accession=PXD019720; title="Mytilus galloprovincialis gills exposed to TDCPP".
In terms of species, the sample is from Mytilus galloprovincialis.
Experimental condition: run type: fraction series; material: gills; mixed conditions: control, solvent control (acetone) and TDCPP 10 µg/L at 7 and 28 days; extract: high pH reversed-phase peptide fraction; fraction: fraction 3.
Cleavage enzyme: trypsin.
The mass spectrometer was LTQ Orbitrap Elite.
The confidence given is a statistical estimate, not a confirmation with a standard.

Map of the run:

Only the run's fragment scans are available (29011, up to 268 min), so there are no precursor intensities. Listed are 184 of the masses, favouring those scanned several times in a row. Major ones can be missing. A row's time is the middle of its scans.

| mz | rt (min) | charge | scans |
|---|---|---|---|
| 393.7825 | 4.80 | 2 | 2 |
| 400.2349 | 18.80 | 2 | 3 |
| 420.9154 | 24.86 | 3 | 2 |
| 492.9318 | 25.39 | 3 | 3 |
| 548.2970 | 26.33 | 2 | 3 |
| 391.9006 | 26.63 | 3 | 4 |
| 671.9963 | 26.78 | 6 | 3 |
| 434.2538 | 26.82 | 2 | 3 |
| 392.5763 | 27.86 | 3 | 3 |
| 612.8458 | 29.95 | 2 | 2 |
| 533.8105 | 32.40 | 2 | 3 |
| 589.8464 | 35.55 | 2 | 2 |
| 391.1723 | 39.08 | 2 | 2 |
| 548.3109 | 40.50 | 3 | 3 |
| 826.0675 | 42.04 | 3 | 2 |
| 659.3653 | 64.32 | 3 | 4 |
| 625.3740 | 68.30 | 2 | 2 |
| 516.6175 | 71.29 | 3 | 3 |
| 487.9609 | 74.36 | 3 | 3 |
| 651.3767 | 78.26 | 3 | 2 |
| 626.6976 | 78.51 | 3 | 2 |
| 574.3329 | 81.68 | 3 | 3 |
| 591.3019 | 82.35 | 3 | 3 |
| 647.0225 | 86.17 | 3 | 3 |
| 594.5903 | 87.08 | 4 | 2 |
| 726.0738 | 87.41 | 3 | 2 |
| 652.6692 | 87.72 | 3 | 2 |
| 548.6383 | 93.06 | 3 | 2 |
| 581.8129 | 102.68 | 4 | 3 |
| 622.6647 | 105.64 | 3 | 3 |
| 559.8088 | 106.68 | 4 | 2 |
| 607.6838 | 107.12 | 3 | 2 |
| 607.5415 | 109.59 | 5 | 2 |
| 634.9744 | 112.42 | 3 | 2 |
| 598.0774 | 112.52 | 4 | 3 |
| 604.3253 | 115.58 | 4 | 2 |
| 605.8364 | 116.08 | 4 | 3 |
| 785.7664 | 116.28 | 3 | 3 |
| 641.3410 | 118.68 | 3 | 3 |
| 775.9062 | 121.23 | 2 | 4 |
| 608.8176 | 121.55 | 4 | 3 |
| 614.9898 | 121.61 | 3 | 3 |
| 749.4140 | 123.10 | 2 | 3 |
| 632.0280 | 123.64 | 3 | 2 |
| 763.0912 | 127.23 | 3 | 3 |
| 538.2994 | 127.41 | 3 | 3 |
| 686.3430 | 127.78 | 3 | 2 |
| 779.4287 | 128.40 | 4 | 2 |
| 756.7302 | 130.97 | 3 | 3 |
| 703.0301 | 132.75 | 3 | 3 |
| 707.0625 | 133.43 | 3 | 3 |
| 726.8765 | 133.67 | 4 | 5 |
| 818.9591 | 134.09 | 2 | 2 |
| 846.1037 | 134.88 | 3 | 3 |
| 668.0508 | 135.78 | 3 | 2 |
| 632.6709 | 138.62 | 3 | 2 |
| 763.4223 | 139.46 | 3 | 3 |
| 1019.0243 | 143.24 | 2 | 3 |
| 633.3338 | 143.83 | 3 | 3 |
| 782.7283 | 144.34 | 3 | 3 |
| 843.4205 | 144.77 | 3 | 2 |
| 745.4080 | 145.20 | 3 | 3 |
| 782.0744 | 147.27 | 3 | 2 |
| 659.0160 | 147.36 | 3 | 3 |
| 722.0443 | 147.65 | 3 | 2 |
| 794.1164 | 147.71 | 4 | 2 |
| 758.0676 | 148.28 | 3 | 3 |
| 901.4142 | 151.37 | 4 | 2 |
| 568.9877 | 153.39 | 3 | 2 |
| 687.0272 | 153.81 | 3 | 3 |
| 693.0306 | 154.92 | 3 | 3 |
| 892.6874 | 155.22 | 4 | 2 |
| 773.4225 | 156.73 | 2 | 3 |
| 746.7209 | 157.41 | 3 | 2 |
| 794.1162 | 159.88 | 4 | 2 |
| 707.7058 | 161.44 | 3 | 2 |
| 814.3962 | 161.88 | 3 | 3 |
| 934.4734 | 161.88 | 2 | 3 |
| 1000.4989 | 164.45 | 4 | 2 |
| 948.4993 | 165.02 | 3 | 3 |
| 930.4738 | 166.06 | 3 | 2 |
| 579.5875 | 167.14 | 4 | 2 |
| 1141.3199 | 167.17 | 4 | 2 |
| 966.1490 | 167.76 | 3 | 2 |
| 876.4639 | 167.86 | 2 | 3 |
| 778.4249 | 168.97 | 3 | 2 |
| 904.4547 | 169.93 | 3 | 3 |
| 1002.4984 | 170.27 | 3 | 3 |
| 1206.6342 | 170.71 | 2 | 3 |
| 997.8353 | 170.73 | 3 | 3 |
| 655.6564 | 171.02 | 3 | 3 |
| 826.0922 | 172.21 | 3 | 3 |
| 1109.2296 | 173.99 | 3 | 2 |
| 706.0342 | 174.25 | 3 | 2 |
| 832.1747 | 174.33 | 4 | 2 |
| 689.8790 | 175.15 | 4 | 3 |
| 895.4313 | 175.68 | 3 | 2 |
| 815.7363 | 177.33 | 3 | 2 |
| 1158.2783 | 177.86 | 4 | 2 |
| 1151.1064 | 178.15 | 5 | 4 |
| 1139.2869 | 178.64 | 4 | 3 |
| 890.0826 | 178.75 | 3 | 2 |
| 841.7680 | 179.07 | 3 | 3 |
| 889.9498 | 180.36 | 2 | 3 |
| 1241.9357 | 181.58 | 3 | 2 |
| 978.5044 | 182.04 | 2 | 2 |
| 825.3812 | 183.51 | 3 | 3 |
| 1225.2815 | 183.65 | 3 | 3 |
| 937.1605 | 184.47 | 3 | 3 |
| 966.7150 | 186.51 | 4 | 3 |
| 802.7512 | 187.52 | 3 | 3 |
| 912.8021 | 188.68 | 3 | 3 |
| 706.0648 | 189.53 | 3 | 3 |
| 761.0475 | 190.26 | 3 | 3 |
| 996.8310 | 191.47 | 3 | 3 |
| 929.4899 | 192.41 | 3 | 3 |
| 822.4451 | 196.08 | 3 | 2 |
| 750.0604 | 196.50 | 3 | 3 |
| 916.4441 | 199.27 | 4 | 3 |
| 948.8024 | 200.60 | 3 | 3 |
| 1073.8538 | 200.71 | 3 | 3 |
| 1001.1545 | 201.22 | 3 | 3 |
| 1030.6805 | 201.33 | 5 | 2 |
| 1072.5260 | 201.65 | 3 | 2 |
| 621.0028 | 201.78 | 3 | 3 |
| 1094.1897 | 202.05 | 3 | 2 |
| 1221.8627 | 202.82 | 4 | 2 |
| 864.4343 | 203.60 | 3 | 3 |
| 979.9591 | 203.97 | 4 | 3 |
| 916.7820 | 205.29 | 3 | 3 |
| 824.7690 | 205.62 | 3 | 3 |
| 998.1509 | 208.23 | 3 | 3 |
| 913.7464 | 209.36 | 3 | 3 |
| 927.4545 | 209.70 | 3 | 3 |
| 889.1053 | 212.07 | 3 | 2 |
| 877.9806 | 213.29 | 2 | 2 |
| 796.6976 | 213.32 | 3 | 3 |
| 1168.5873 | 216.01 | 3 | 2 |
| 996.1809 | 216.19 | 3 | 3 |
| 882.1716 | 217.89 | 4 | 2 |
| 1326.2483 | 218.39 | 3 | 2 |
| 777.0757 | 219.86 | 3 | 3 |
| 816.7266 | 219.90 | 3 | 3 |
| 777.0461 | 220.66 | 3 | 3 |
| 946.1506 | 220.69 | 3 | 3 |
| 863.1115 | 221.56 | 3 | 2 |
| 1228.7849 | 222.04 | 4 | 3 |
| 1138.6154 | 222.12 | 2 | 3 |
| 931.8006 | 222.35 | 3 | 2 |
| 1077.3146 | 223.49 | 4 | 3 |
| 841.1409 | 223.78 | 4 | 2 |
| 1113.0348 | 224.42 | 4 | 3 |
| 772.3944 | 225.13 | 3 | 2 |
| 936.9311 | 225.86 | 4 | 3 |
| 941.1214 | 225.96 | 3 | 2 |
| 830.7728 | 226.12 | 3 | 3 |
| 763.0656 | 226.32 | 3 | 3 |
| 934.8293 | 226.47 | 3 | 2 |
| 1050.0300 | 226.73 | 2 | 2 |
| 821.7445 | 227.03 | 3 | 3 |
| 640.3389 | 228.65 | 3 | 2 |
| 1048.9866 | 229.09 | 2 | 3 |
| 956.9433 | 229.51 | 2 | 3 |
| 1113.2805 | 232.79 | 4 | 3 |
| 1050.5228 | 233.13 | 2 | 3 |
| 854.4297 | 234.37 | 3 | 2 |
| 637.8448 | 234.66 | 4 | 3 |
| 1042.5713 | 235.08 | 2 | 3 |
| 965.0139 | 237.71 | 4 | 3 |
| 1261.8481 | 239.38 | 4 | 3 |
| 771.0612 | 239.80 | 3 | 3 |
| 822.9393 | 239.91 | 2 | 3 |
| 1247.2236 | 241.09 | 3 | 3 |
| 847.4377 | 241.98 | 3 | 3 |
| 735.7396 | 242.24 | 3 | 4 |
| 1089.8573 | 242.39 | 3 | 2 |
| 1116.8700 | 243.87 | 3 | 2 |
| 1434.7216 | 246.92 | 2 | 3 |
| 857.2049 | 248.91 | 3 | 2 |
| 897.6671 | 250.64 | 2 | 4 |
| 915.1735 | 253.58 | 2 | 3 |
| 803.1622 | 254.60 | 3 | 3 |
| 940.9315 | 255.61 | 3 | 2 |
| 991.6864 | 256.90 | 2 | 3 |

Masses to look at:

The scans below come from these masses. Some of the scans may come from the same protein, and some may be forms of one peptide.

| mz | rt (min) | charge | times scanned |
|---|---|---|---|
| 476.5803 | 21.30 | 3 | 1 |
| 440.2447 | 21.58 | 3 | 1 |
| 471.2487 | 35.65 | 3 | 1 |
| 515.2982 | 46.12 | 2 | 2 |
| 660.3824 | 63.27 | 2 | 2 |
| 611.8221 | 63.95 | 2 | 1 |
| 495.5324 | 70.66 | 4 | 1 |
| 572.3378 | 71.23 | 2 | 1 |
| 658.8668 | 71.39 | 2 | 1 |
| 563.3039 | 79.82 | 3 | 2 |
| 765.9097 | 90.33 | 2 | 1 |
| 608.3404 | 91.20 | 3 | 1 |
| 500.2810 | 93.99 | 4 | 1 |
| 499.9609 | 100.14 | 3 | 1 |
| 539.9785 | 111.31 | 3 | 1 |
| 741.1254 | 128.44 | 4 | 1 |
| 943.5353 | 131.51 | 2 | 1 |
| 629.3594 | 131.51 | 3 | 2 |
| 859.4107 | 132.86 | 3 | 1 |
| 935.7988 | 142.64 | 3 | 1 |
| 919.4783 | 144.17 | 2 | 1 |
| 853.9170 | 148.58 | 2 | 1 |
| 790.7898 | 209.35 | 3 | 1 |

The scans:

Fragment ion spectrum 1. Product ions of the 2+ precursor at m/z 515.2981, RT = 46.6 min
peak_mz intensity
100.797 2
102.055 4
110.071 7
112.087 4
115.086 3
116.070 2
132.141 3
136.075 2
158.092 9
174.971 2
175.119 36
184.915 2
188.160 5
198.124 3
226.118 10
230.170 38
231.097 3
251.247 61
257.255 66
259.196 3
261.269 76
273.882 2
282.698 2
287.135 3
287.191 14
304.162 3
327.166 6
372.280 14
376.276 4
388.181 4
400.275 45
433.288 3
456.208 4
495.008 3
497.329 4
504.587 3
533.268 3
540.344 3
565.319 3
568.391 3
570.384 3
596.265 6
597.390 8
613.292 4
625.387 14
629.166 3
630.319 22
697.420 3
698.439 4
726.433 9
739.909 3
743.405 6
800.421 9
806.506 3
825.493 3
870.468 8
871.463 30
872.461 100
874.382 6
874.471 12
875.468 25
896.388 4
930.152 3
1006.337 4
Assignments: 175.119 (y1+ +R), 304.162 (y2+ +E), 533.268 (y4+ +QT), 630.319 (y5+ +P), 743.405 (y6+ +L), 287.191 (b1+ +(+229.16)-G), 400.275 (b2+ +L), 497.329 (b3+ +P), 625.387 (b4+ +Q), 726.433 (b5+ +T), 158.092 (y1-NH3+), 287.135 (y2-NH3+), 388.181 (y3-NH3+), 613.292 (y5-NH3+), 259.196 (a1+), 372.280 (a2+), 597.390 (a4+), 698.439 (a5+), 327.166 (internal-PQT), 456.208 (internal-PQTE), 102.055 (imm(E)), 112.087 (imm(R-NH3)), 230.170 (tag ion)
What it could be:
1. (+229.16)-GLPQTER	very high, 99%

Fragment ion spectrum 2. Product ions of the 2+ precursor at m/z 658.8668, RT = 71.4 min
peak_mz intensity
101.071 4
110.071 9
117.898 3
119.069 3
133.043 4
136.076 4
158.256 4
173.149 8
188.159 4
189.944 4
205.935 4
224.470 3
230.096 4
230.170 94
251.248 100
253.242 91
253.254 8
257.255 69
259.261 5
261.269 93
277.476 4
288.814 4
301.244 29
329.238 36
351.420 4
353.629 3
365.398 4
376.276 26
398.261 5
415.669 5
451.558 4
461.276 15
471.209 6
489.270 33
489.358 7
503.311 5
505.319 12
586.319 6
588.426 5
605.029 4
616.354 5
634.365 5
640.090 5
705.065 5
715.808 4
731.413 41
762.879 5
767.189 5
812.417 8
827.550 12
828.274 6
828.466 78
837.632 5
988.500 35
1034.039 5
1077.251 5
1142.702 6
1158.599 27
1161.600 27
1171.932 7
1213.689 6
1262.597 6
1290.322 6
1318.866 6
Assignments: 376.276 (y1+ +K(+229.16)), 505.319 (y2+ +E), 634.365 (y3+ +E), 731.413 (y4+ +P), 828.466 (y5+ +P), 988.500 (y6+ +C(+57.02)), 329.238 (b1+ +(+229.16)-V), 489.270 (b2+ +C(+57.02)), 586.319 (b3+ +P), 812.417 (b5+ +PE), 616.354 (y3-H2O+), 301.244 (a1+), 461.276 (a2+), 133.043 (imm(C(cam))), 230.170 (tag ion)
What it could be:
1. (+229.16)-VC(+57.02)PPEEK(+229.16)	very high, 99%

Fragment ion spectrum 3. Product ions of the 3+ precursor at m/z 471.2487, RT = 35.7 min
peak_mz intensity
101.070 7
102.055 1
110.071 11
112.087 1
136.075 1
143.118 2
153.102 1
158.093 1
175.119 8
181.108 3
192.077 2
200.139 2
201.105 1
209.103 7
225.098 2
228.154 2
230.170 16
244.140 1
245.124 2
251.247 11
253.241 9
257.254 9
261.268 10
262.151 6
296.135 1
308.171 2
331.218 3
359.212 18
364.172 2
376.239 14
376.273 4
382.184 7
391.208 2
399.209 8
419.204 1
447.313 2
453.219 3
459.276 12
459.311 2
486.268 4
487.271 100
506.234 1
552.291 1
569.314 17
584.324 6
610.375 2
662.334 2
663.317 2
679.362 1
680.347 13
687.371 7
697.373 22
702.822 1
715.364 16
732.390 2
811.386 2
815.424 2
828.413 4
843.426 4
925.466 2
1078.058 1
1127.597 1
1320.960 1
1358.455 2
Assignments: 175.119 (y1+ +R), 262.151 (y2+ +S), 399.209 (y3+ +H), 569.314 (y5+ +VA), 697.373 (y6+ +Q), 828.413 (y7+ +M), 925.466 (y8+ +P), 359.212 (b1+ +(+229.16)-E), 487.271 (b2+ +Q), 584.324 (b3+ +P), 715.364 (b4+ +M), 843.426 (b5+ +Q), 158.093 (y1-NH3+), 244.140 (y2-H2O+), 245.124 (y2-NH3+), 382.184 (y3-NH3+), 453.219 (y4-NH3+), 552.291 (y5-NH3+), 679.362 (y6-H2O+), 680.347 (y6-NH3+), 811.386 (y7-NH3+), 331.218 (a1+), 459.276 (a2+), 687.371 (a4+), 815.424 (a5+), 181.108 (internal-AH-CO), 209.103 (internal-AH), 225.098 (internal-HS), 296.135 (internal-AHS), 308.171 (internal-VAH), 101.070 (imm(Q)), 102.055 (imm(E)), 110.071 (imm(H)), 112.087 (imm(R-NH3)), 230.170 (tag ion)
What it could be:
1. (+229.16)-EQPMQVAHSR	very high, 99%

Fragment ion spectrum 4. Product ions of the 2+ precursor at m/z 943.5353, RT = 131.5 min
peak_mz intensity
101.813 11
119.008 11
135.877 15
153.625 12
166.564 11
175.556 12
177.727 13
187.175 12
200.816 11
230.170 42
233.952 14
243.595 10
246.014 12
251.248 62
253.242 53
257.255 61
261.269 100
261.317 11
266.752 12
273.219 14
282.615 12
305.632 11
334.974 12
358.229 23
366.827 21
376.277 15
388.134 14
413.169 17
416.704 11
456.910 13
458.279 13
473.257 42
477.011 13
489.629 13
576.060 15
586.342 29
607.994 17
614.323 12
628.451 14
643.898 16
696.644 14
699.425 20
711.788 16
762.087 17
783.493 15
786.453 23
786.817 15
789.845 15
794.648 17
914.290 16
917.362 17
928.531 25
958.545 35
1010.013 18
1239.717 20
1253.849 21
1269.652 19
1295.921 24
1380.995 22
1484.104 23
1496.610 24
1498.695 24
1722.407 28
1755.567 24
Assignments: 376.277 (y1+ +K(+229.16)), 958.545 (y7+), 358.229 (b1+ +(+229.16)-Q), 473.257 (b2+ +D), 586.342 (b3+ +L), 699.425 (b4+ +L), 786.453 (b5+ +S), 928.531 (b7+ +AA), 230.170 (tag ion)
What it could be:
1. (+229.16)-QDLLSAAPADEVAK(+229.16)	very high, 99%

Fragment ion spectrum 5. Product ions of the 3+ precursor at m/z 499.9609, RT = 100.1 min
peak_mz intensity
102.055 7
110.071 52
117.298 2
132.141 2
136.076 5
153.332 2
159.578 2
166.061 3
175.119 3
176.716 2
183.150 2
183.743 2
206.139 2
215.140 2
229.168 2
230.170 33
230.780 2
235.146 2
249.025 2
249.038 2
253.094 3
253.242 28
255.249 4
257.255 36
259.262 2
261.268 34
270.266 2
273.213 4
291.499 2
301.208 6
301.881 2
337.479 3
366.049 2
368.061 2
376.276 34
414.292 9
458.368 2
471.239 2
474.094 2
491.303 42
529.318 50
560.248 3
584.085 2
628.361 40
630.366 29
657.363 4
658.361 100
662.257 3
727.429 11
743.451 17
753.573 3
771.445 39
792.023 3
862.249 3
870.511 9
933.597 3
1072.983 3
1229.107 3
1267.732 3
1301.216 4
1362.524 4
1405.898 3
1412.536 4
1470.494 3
Assignments: 376.276 (y1+ +K(+229.16)), 491.303 (y2+ +D), 628.361 (y3+ +H), 727.429 (y4+ +V), 301.208 (b1+ +(+229.16)-A), 414.292 (b2+ +I), 529.318 (b3+ +D), 658.361 (b4+ +E), 771.445 (b5+ +I), 870.511 (b6+ +V), 273.213 (a1+), 630.366 (a4+), 743.451 (a5+), 253.094 (internal-HD), 102.055 (imm(E)), 110.071 (imm(H)), 230.170 (tag ion)
What it could be:
1. (+229.16)-AIDEIVHDK(+229.16)	very high, 99%

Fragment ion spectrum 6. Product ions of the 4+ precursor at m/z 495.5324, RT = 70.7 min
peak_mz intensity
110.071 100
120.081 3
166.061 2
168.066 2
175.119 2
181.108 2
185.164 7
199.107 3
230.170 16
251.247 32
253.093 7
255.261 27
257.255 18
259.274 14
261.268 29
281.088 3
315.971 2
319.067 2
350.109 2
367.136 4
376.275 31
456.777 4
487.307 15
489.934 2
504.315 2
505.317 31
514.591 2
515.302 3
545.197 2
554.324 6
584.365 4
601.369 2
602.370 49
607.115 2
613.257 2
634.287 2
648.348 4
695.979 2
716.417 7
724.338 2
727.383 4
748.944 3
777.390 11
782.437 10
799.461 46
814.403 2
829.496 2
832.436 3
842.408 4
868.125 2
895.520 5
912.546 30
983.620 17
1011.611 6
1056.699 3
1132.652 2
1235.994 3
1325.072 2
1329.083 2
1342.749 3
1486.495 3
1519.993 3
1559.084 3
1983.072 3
Assignments: 376.275 (y1+ +K(+229.16)), 505.317 (y2+ +E), 602.370 (y3+ +P), 716.417 (y4+ +N), 648.348 (y9++), 799.461 (b5+), 912.546 (b6+ +L), 456.777 (b6++), 1011.611 (b7+ +V), 487.307 (y2-H2O+), 584.365 (y3-H2O+), 554.324 (b3-NH3+), 782.437 (b5-NH3+), 895.520 (b6-NH3+), 983.620 (a7+), 253.093 (internal-HD), 367.136 (internal-HDN), 110.071 (imm(H)), 230.170 (tag ion)
What it could be:
1. (+229.16)-RQGIDLVHDNPEK(+229.16)	very high, 99%

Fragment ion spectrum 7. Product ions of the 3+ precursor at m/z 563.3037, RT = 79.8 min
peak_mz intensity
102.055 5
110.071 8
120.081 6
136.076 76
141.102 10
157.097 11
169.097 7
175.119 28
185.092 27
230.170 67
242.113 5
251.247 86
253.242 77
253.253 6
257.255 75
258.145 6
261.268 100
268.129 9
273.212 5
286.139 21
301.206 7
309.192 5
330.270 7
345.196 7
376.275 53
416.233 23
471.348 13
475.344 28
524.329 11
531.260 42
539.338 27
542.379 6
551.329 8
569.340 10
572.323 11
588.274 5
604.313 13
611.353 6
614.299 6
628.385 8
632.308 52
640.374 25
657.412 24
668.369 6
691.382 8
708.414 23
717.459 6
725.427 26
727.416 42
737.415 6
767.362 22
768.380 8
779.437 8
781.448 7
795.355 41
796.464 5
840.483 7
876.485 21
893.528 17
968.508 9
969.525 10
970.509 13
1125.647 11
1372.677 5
Assignments: 175.119 (y1+ +R), 628.385 (y5+), 893.528 (y8+ +PAP), 301.206 (b1+ +(+229.16)-A), 416.233 (b2+ +N(+0.98)), 531.260 (b3+ +D), 632.308 (b4+ +T), 524.329 (y4-NH3+), 708.414 (y6-NH3+), 614.299 (b4-H2O+), 273.212 (a1+), 604.313 (a4+), 551.329 (internal-PSPLR), 136.076 (imm(Y)), 230.170 (tag ion)
What it could be:
1. (+229.16)-AN(+0.98)DTYPAPSPLRR	very high, 99%

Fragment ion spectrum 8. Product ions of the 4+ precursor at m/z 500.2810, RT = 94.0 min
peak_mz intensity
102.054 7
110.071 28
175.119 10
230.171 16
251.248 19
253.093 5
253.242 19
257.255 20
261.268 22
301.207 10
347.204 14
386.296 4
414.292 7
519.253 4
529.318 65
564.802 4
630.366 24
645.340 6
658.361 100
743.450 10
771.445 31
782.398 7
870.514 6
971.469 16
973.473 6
Relative to scan 5, this peptide measures about 500.23 Da heavier. The peaks in common include that scan's b1+, b2+, b3+, b4+, b5+ and b6+.
Assignments: 175.119 (y1+ +R), 347.204 (y3+ +AT), 519.253 (y5+ +GD), 564.802 (y8++ +HDK(+229.16)), 301.207 (b1+ +(+229.16)-A), 414.292 (b2+ +I), 529.318 (b3+ +D), 658.361 (b4+ +E), 771.445 (b5+ +I), 870.514 (b6+ +V), 386.296 (a2+), 630.366 (a4+), 743.450 (a5+), 253.093 (internal-HD), 645.340 (internal-DK(+229.16)GD), 102.054 (imm(E)), 110.071 (imm(H)), 230.171 (tag ion)
What it could be:
1. (+229.16)-AIDEIVHDK(+229.16)GDATR	very high, 99%

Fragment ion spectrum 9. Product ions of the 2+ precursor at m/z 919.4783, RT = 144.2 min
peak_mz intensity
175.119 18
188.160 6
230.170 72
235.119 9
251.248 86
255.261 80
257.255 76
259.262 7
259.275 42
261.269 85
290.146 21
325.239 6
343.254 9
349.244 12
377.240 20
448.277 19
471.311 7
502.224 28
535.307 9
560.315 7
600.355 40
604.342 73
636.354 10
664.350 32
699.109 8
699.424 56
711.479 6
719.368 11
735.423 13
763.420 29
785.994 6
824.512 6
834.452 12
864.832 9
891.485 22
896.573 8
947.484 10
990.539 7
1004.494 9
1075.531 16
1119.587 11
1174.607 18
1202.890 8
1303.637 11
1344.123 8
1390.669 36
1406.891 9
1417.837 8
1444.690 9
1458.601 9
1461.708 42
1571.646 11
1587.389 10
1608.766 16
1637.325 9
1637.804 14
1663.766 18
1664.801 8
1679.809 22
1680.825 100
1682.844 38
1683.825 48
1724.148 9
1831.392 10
Assignments: 175.119 (y1+ +R), 604.342 (y6+), 719.368 (y7+ +D), 947.484 (y9+ +VE), 1004.494 (y10+ +G), 1075.531 (y11+ +A), 1174.607 (y12+ +V), 1303.637 (y13+ +E), 1390.669 (y14+ +S), 1461.708 (y15+ +A), 377.240 (b1+ +(+229.16)-F), 448.277 (b2+ +A), 535.307 (b3+ +S), 664.350 (b4+ +E), 763.420 (b5+ +V), 834.452 (b6+ +A), 891.485 (b7+ +G), 990.539 (b8+ +V), 1119.587 (b9+ +E), 1444.690 (y15-NH3+), 349.244 (a1+), 636.354 (a4+), 735.423 (a5+), 230.170 (tag ion)
What it could be:
1. (+229.16)-FASEVAGVEDLGTTGR	very high, 99%

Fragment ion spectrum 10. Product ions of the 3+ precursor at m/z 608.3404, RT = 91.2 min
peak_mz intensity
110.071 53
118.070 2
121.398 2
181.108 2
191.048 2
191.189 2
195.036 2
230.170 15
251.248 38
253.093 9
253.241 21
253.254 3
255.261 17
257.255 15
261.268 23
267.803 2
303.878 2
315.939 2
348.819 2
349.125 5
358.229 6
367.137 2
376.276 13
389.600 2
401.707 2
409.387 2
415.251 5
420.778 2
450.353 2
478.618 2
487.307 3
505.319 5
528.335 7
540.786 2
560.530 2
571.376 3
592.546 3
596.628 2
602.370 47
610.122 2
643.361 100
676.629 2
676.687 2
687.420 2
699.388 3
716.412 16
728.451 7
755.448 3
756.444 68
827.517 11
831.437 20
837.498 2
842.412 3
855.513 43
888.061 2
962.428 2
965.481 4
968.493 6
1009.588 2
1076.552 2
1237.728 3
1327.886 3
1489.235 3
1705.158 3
Against scan 6, the neutral mass is about 156.10 Da lighter. The peaks in common include that scan's y1+, y2+, y3+ and y4+. Moved by the same mass: that scan's b5+ to 643.361 (b4+ here), b6+ to 756.444 (b5+ here), b7+ to 855.513 (b6+ here).
Assignments: 376.276 (y1+ +K(+229.16)), 505.319 (y2+ +E), 602.370 (y3+ +P), 716.412 (y4+ +N), 831.437 (y5+ +D), 968.493 (y6+ +H), 358.229 (b1+ +(+229.16)-Q), 415.251 (b2+ +G), 528.335 (b3+ +I), 643.361 (b4+ +D), 756.444 (b5+ +L), 855.513 (b6+ +V), 487.307 (y2-H2O+), 699.388 (y4-NH3+), 837.498 (b6-H2O+), 728.451 (a5+), 827.517 (a6+), 253.093 (internal-HD), 367.137 (internal-HDN), 110.071 (imm(H)), 230.170 (tag ion)
What it could be:
1. (+229.16)-QGIDLVHDNPEK(+229.16)	very high, 99%

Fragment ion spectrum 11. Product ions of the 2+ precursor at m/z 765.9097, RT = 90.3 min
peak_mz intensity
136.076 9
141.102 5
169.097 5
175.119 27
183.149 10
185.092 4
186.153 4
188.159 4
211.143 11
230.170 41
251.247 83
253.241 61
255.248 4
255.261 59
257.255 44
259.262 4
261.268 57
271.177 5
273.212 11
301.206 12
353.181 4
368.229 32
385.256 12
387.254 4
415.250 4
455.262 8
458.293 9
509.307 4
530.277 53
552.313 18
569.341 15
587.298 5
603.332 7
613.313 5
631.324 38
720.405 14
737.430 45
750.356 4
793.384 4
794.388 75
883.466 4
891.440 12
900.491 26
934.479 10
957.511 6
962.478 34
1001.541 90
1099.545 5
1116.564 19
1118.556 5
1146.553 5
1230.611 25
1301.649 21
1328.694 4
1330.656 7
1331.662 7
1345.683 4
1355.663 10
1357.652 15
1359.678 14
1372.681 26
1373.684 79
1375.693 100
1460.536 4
Assignments: 175.119 (y1+ +R), 385.256 (y3+ +PL), 569.341 (y5+ +PS), 737.430 (y7+ +PA), 900.491 (y8+ +Y), 1001.541 (y9+ +T), 1116.564 (y10+ +D), 1230.611 (y11+ +N), 301.206 (b1+ +(+229.16)-A), 415.250 (b2+ +N), 530.277 (b3+ +D), 631.324 (b4+ +T), 794.388 (b5+ +Y), 891.440 (b6+ +P), 962.478 (b7+ +A), 1146.553 (b9+ +PS), 271.177 (y2-NH3+), 368.229 (y3-NH3+), 455.262 (y4-NH3+), 552.313 (y5-NH3+), 720.405 (y7-NH3+), 883.466 (y8-NH3+), 1099.545 (y10-NH3+), 613.313 (b4-H2O+), 273.212 (a1+), 387.254 (a2+), 603.332 (a4+), 934.479 (a7+), 141.102 (internal-PA-CO), 169.097 (internal-PA), 183.149 (internal-PL-CO), 185.092 (internal-PS), 211.143 (internal-PL), 353.181 (internal-PAPS), 136.076 (imm(Y)), 230.170 (tag ion)
What it could be:
1. (+229.16)-ANDTYPAPSPLR	very high, 99%

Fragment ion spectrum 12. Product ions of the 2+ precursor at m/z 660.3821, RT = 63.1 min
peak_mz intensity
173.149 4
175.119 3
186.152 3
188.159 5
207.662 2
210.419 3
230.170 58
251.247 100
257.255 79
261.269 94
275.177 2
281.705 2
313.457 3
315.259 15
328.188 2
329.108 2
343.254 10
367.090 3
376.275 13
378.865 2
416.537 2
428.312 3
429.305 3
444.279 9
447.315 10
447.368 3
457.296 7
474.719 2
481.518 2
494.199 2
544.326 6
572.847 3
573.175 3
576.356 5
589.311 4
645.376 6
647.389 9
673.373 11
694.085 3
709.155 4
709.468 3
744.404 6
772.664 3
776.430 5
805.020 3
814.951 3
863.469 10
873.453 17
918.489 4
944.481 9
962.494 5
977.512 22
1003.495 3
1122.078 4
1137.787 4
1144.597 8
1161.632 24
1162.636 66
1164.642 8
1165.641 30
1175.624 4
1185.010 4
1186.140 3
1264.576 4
Assignments: 376.275 (y1+ +K(+229.16)), 447.315 (y2+ +A), 576.356 (y3+ +E), 776.430 (y5+ +AE), 977.512 (y7+ +SN), 343.254 (b1+ +(+229.16)-I), 544.326 (b3+ +SN), 744.404 (b5+ +AE), 873.453 (b6+ +E), 944.481 (b7+ +A), 429.305 (y2-H2O+), 315.259 (a1+), 230.170 (tag ion)
What it could be:
1. (+229.16)-ISNAEEAK(+229.16)	very low, 35%
2. (+229.16)-INSAEEAK(+229.16)	very low, 10%
3. (+229.16)-ISNEAEAK(+229.16)	very low, 5%

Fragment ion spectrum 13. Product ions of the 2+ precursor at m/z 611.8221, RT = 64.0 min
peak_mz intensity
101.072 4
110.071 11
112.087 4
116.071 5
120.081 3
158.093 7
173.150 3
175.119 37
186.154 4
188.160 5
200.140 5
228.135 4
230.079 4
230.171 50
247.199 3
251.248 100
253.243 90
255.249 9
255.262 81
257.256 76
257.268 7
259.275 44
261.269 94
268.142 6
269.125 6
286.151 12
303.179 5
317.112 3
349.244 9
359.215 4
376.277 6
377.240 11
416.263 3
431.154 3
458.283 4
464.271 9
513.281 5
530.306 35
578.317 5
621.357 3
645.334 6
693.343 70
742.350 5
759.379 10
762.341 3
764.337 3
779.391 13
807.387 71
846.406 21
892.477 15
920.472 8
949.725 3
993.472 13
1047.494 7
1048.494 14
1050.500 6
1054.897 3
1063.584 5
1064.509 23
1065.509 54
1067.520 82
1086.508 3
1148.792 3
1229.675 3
Assignments: 175.119 (y1+ +R), 303.179 (y2+ +Q), 416.263 (y3+ +I), 530.306 (y4+ +N), 645.334 (y5+ +D), 759.379 (y6+ +N), 846.406 (y7+ +S), 377.240 (b1+ +(+229.16)-F), 464.271 (b2+ +S), 578.317 (b3+ +N), 693.343 (b4+ +D), 807.387 (b5+ +N), 920.472 (b6+ +I), 158.093 (y1-NH3+), 286.151 (y2-NH3+), 513.281 (y4-NH3+), 742.350 (y6-NH3+), 349.244 (a1+), 779.391 (a5+), 892.477 (a6+), 317.112 (internal-SND), 431.154 (internal-SNDN), 101.072 (imm(Q)), 112.087 (imm(R-NH3)), 120.081 (imm(F)), 230.171 (tag ion)
What it could be:
1. (+229.16)-FSNDNIQR	very high, 99%

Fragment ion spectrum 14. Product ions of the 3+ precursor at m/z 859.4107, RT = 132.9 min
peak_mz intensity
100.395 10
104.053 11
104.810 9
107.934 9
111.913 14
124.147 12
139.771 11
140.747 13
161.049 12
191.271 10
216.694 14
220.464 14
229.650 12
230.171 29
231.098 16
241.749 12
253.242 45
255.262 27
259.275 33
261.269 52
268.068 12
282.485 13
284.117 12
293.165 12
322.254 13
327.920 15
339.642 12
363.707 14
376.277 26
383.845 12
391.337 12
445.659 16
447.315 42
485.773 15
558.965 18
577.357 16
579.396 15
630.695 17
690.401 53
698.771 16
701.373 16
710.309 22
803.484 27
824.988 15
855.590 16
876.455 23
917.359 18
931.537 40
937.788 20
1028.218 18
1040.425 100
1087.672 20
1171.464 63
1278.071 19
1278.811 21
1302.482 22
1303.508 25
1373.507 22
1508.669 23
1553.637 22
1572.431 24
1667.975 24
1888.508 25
Assignments: 376.277 (y1+ +K(+229.16)), 447.315 (y2+ +A), 690.401 (y4+ +NE), 803.484 (y5+ +L), 931.537 (y7+ +GA), 231.098 (b2+ +TE), 710.309 (b6+), 1040.425 (b9+ +TDN), 1171.464 (b10+ +M), 104.053 (imm(M)), 230.171 (tag ion)
What it could be:
1. TEVNHETDNMMTEIGALNEAK(+229.16)	high, 90%

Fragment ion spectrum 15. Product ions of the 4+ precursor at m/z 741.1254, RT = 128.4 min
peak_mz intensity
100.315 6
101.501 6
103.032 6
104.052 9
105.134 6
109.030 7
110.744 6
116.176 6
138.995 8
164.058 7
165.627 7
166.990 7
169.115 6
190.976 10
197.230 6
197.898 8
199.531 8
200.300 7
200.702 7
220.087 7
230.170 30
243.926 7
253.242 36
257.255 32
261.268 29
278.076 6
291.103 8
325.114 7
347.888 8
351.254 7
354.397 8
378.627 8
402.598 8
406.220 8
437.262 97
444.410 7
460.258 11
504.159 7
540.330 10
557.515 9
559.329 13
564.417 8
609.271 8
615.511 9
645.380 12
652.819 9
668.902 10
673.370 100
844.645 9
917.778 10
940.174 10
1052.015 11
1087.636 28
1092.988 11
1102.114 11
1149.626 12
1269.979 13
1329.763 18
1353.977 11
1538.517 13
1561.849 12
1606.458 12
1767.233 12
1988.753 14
Assignments: 1087.636 (y8+), 1329.763 (y10+ +EI), 1561.849 (y12+ +MT), 460.258 (b2+ +(+229.16)-TE), 559.329 (b3+ +V), 673.370 (b4+ +N), 104.052 (imm(M)), 230.170 (tag ion)
What it could be:
1. (+229.16)-TEVNHETDNMMTEIGALNEAK(+229.16)R	high, 90%

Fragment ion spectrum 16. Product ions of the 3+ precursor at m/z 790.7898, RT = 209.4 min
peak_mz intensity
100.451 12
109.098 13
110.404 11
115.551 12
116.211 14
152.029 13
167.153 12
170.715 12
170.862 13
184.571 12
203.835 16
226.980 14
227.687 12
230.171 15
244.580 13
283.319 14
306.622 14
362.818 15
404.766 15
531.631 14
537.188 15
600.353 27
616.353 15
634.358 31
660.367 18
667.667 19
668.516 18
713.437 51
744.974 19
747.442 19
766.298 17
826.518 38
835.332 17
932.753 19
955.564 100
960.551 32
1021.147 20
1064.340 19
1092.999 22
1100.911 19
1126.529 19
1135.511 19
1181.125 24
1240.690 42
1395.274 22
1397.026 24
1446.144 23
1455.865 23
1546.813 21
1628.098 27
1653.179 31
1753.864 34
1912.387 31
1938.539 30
Assignments: 634.358 (y3+ +EEK(+229.16)), 747.442 (y4+ +I), 960.551 (y6+ +NV), 600.353 (b3+ +(+229.16)-QLE), 713.437 (b4+ +L), 826.518 (b5+ +L), 955.564 (b6+ +E), 1240.690 (b9+ +VEG), 616.353 (y3-H2O+), 230.171 (tag ion)
What it could be:
1. (+229.16)-QLELLEVEGVANVIEEK(+229.16)	very high, 99%

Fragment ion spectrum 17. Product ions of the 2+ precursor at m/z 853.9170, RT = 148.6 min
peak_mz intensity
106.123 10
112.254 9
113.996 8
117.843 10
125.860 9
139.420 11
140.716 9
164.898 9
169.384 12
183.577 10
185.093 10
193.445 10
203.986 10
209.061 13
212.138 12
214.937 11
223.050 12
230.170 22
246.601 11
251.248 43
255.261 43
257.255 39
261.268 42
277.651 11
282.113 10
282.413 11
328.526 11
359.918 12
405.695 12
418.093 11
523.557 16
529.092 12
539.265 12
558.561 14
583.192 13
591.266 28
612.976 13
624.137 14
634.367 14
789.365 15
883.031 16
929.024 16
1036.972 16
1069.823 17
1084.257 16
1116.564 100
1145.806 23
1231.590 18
Assignments: 1116.564 (y9+), 1231.590 (y10+ +D), 591.266 (b3+ +(+229.16)-MDD), 789.365 (b5+ +PT), 230.170 (tag ion)
What it could be:
1. (+229.16)-MDDPTVLWSEER	low, 45%

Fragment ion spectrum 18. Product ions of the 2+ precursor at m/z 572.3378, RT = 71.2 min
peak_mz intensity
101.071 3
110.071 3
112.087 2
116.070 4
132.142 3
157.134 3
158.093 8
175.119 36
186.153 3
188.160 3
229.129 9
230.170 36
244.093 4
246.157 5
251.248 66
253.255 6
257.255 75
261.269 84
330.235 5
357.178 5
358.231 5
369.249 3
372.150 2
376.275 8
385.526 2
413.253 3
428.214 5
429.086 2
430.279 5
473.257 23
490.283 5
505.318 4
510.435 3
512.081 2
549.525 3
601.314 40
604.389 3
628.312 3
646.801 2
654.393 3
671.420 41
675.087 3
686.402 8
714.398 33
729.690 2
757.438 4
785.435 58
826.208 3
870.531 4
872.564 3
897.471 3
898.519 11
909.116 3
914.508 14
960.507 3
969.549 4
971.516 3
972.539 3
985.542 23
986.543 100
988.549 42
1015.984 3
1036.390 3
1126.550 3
Assignments: 175.119 (y1+ +R), 246.157 (y2+ +A), 430.279 (y4+ +AI), 671.420 (y6+ +QL), 358.231 (b1+ +(+229.16)-Q), 473.257 (b2+ +D), 601.314 (b3+ +Q), 714.398 (b4+ +L), 785.435 (b5+ +A), 898.519 (b6+ +I), 969.549 (b7+ +A), 158.093 (y1-NH3+), 229.129 (y2-NH3+), 413.253 (y4-NH3+), 654.393 (y6-NH3+), 330.235 (a1+), 686.402 (a4+), 757.438 (a5+), 357.178 (internal-DQL), 369.249 (internal-LAIA), 428.214 (internal-DQLA), 101.071 (imm(Q)), 112.087 (imm(R-NH3)), 230.170 (tag ion)
What it could be:
1. (+229.16)-QDQLAIAR	very high, 99%

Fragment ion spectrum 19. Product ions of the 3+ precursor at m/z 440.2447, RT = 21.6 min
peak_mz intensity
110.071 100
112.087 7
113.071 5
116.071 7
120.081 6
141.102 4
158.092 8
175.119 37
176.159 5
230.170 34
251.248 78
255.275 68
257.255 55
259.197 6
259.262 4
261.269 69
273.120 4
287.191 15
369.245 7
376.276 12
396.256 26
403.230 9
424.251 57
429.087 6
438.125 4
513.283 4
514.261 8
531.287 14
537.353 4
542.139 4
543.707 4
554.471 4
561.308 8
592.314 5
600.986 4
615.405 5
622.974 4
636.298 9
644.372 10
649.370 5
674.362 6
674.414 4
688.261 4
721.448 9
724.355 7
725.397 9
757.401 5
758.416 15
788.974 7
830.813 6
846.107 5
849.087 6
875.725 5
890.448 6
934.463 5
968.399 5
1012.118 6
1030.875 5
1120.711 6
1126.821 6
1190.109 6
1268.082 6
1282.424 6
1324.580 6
Assignments: 175.119 (y1+ +R), 403.230 (y3+ +LD), 531.287 (y4+ +Q), 644.372 (y5+ +I), 758.416 (y6+ +N), 287.191 (b1+ +(+229.16)-G), 424.251 (b2+ +H), 561.308 (b3+ +H), 158.092 (y1-NH3+), 273.120 (y2-NH3+), 513.283 (y4-H2O+), 514.261 (y4-NH3+), 259.197 (a1+), 396.256 (a2+), 110.071 (imm(H)), 112.087 (imm(R-NH3)), 230.170 (tag ion)
What it could be:
1. (+229.16)-GHHNIQLDR	very high, 99%

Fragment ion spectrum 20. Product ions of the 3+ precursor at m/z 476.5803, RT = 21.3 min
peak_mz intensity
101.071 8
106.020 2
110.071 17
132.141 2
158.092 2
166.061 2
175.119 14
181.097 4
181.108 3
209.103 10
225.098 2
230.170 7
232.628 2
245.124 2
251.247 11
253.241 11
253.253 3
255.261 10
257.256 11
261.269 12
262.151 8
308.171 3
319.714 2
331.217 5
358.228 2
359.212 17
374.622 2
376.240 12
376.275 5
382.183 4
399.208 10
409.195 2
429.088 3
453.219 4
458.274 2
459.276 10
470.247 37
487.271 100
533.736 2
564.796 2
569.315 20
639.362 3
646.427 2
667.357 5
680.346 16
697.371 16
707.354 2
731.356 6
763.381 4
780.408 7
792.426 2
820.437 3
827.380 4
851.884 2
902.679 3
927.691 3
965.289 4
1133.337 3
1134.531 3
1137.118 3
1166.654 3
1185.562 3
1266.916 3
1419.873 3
Against scan 3, this peptide measures about 15.99 Da heavier. The peaks in common include that scan's b1+, b2+, y1+, y2+, y3+, y5+ and y6+. Moved by the same mass: that scan's b4+ to 731.356.
Assignments: 175.119 (y1+ +R), 262.151 (y2+ +S), 399.208 (y3+ +H), 470.247 (y4+ +A), 569.315 (y5+ +V), 697.371 (y6+ +Q), 359.212 (b1+ +(+229.16)-E), 487.271 (b2+ +Q), 731.356 (b4+ +PM(+15.99)), 158.092 (y1-NH3+), 245.124 (y2-NH3+), 382.183 (y3-NH3+), 453.219 (y4-NH3+), 680.346 (y6-NH3+), 780.408 (y7-CH4SO+), 827.380 (y7-NH3+), 667.357 (b4-CH4SO+), 331.217 (a1+), 459.276 (a2+), 181.108 (internal-AH-CO), 209.103 (internal-AH), 225.098 (internal-HS), 308.171 (internal-VAH), 101.071 (imm(Q)), 110.071 (imm(H)), 230.170 (tag ion)
What it could be:
1. (+229.16)-EQPM(+15.99)QVAHSR	very high, 99%

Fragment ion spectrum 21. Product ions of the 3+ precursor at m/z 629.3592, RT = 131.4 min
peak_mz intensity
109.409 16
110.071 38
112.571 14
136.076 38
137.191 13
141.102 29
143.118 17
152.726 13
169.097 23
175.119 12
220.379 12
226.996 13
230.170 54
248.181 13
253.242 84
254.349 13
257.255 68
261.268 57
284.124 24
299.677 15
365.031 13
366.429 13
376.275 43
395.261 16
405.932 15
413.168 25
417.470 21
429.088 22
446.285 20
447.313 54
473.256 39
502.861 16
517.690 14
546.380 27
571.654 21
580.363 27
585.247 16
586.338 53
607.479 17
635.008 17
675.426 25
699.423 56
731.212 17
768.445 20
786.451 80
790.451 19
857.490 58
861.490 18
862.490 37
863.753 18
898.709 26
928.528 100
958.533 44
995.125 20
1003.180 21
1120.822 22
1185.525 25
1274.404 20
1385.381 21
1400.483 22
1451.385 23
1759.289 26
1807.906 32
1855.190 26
The same neutral mass as scan 4, at another charge and at about the same time. Shared peaks include scan 4's b2+, b3+, b4+, b5+, b7+, y1+ and y7+.
Assignments: 376.275 (y1+ +K(+229.16)), 447.313 (y2+ +A), 546.380 (y3+ +V), 675.426 (y4+ +E), 790.451 (y5+ +D), 861.490 (y6+ +A), 958.533 (y7+ +P), 473.256 (b2+ +(+229.16)-QD), 586.338 (b3+ +L), 699.423 (b4+ +L), 786.451 (b5+ +S), 857.490 (b6+ +A), 928.528 (b7+ +A), 768.445 (b5-H2O+), 284.124 (internal-PAD), 413.168 (internal-PADE), 230.170 (tag ion)
What it could be:
1. (+229.16)-QDLLSAAPADEVAK(+229.16)	very high, 99%

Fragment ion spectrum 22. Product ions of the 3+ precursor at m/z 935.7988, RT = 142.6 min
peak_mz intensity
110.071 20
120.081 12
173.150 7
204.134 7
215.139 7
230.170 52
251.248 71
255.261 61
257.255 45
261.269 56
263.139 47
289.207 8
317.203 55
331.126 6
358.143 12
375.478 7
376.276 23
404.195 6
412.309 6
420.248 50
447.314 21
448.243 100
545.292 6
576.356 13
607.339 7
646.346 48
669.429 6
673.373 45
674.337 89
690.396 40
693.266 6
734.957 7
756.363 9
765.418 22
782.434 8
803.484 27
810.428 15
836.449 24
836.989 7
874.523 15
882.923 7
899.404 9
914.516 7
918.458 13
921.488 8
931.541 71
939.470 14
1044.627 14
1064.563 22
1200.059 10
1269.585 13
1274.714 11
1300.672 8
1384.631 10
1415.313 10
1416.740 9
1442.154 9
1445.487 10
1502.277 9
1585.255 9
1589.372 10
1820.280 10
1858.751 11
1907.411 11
Relative to scan 14, the neutral mass is about 229.16 Da heavier. Recurring here: scan 14's y1+, y2+, y4+, y5+ and y7+. Shifted by that mass: that scan's b6+ to 939.470, b9+ to 1269.585.
Assignments: 376.276 (y1+ +K(+229.16)), 447.314 (y2+ +A), 576.356 (y3+ +E), 690.396 (y4+ +N), 803.484 (y5+ +L), 874.523 (y6+ +A), 931.541 (y7+ +G), 1044.627 (y8+ +I), 1274.714 (y10+ +TE), 673.373 (b4+), 810.428 (b5+ +H), 939.470 (b6+ +E), 1269.585 (b9+ +TDN), 914.516 (y7-NH3+), 782.434 (a5+), 331.126 (internal-TDN), 110.071 (imm(H)), 230.170 (tag ion)
What it could be:
1. (+229.16)-TEVNHETDNMMTEIGALNEAK(+229.16)	very high, 99%

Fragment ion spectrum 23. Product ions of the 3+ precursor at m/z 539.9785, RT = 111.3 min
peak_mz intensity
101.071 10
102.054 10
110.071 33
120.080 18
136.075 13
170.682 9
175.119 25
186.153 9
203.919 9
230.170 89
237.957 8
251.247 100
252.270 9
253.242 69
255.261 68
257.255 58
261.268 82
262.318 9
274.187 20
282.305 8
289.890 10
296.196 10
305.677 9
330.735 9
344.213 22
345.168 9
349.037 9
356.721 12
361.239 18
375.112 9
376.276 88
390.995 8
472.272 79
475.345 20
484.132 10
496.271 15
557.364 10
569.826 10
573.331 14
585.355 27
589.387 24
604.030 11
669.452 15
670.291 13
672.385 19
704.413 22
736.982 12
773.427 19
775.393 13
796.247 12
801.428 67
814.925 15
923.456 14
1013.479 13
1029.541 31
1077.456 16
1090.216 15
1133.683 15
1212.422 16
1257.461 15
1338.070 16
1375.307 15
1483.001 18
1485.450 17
Assignments: 376.276 (y1+ +K(+229.16)), 475.345 (y2+ +V), 589.387 (y3+ +N), 704.413 (y4+ +D), 344.213 (b1+ +(+229.16)-N), 472.272 (b2+ +Q), 585.355 (b3+ +L), 672.385 (b4+ +S), 801.428 (b5+ +E), 1029.541 (b7+ +LD), 557.364 (a3+), 101.071 (imm(Q)), 102.054 (imm(E)), 230.170 (tag ion)
What it could be:
1. (+229.16)-NQLSELDNVK(+229.16)	very high, 99%

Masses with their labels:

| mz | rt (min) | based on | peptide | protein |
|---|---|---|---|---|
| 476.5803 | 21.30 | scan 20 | (+229.16)-EQPM(+15.99)QVAHSR | Tektin (A0A8B6GHQ1) |
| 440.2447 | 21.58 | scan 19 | (+229.16)-GHHNIQLDR | Mitochondrial import receptor subunit TOM70 (A0A8B6EBS0) |
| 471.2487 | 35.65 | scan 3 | (+229.16)-EQPMQVAHSR | Tektin (A0A8B6GHQ1) |
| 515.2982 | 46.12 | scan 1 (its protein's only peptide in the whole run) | (+229.16)-GLPQTER | PLAC domain-containing protein (A0A8B6BF67) (rests on one peptide) |
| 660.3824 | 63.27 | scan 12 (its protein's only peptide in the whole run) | (+229.16)-ISNAEEAK(+229.16) (only a guess) | Histone-lysine N-methyltransferase MLL5 (A0A8B6EPR7), if the peptide is right (rests on one peptide) |
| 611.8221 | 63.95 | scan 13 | (+229.16)-FSNDNIQR | Tektin (A0A8B6GHQ1) |
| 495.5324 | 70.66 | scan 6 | (+229.16)-RQGIDLVHDNPEK(+229.16) | Tektin (A0A8B6GHQ1) |
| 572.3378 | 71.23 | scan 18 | (+229.16)-QDQLAIAR | Peptide chain release factor subunit 3 (A0A8B6GPZ6) |
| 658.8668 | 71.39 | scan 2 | (+229.16)-VC(+57.02)PPEEK(+229.16) | Mitochondrial import receptor subunit TOM70 (A0A8B6EBS0) |
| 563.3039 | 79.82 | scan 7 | (+229.16)-AN(+0.98)DTYPAPSPLRR | Tektin (A0A8B6GHQ1) |
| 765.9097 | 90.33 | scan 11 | (+229.16)-ANDTYPAPSPLR | Tektin (A0A8B6GHQ1) |
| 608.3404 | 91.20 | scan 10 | (+229.16)-QGIDLVHDNPEK(+229.16) | Tektin (A0A8B6GHQ1) |
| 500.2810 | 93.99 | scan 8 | (+229.16)-AIDEIVHDK(+229.16)GDATR | Collagen, type VI, alpha (A0A8B6EL31) |
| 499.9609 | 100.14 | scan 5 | (+229.16)-AIDEIVHDK(+229.16) | Collagen, type VI, alpha (A0A8B6EL31) |
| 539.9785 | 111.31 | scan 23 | (+229.16)-NQLSELDNVK(+229.16) | Tektin (A0A8B6GHQ1) |
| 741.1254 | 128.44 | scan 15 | (+229.16)-TEVNHETDNMMTEIGALNEAK(+229.16)R | Tektin (A0A8B6GHQ1) |
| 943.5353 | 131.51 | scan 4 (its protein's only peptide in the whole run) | (+229.16)-QDLLSAAPADEVAK(+229.16) | ADP-ribosylation factor-like protein 3 (A0A8B6ELF4) (rests on one peptide) |
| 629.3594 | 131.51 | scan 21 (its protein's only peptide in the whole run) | (+229.16)-QDLLSAAPADEVAK(+229.16) | ADP-ribosylation factor-like protein 3 (A0A8B6ELF4) (rests on one peptide) |
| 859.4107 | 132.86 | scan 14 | TEVNHETDNMMTEIGALNEAK(+229.16) | Tektin (A0A8B6GHQ1) |
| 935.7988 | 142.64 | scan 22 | (+229.16)-TEVNHETDNMMTEIGALNEAK(+229.16) | Tektin (A0A8B6GHQ1) |
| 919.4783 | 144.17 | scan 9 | (+229.16)-FASEVAGVEDLGTTGR | NADH-ubiquinone oxidoreductase 75 kDa subunit, mitochondrial (A0A8B6H6W6) |
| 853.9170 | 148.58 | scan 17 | (+229.16)-MDDPTVLWSEER (only a guess) | Peptide chain release factor subunit 3 (A0A8B6GPZ6), if the peptide is right |
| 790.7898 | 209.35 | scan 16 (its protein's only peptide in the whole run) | (+229.16)-QLELLEVEGVANVIEEK(+229.16) | Uncharacterized protein (A0A8B6FSV1) (rests on one peptide) |

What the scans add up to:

- Scans 2 and 19: 2 peptides of Mitochondrial import receptor subunit TOM70 (MGAL_10B059104, A0A8B6EBS0). These scans cover residues 134-140 and 396-404 of its 607 residues.
- Scans 3, 6, 7, 10, 11, 13, 14, 15, 20, 22 and 23: 9 peptides of Tektin (MGAL_10B026084, A0A8B6GHQ1). These scans cover residues 73-85, 121-130, 210-231, 257-269, 355-362 and 442-451 of its 541 residues.
- Scans 5 and 8: 2 peptides of Collagen, type VI, alpha (MGAL_10B046108, A0A8B6EL31). These scans cover residues 84-97 of its 913 residues.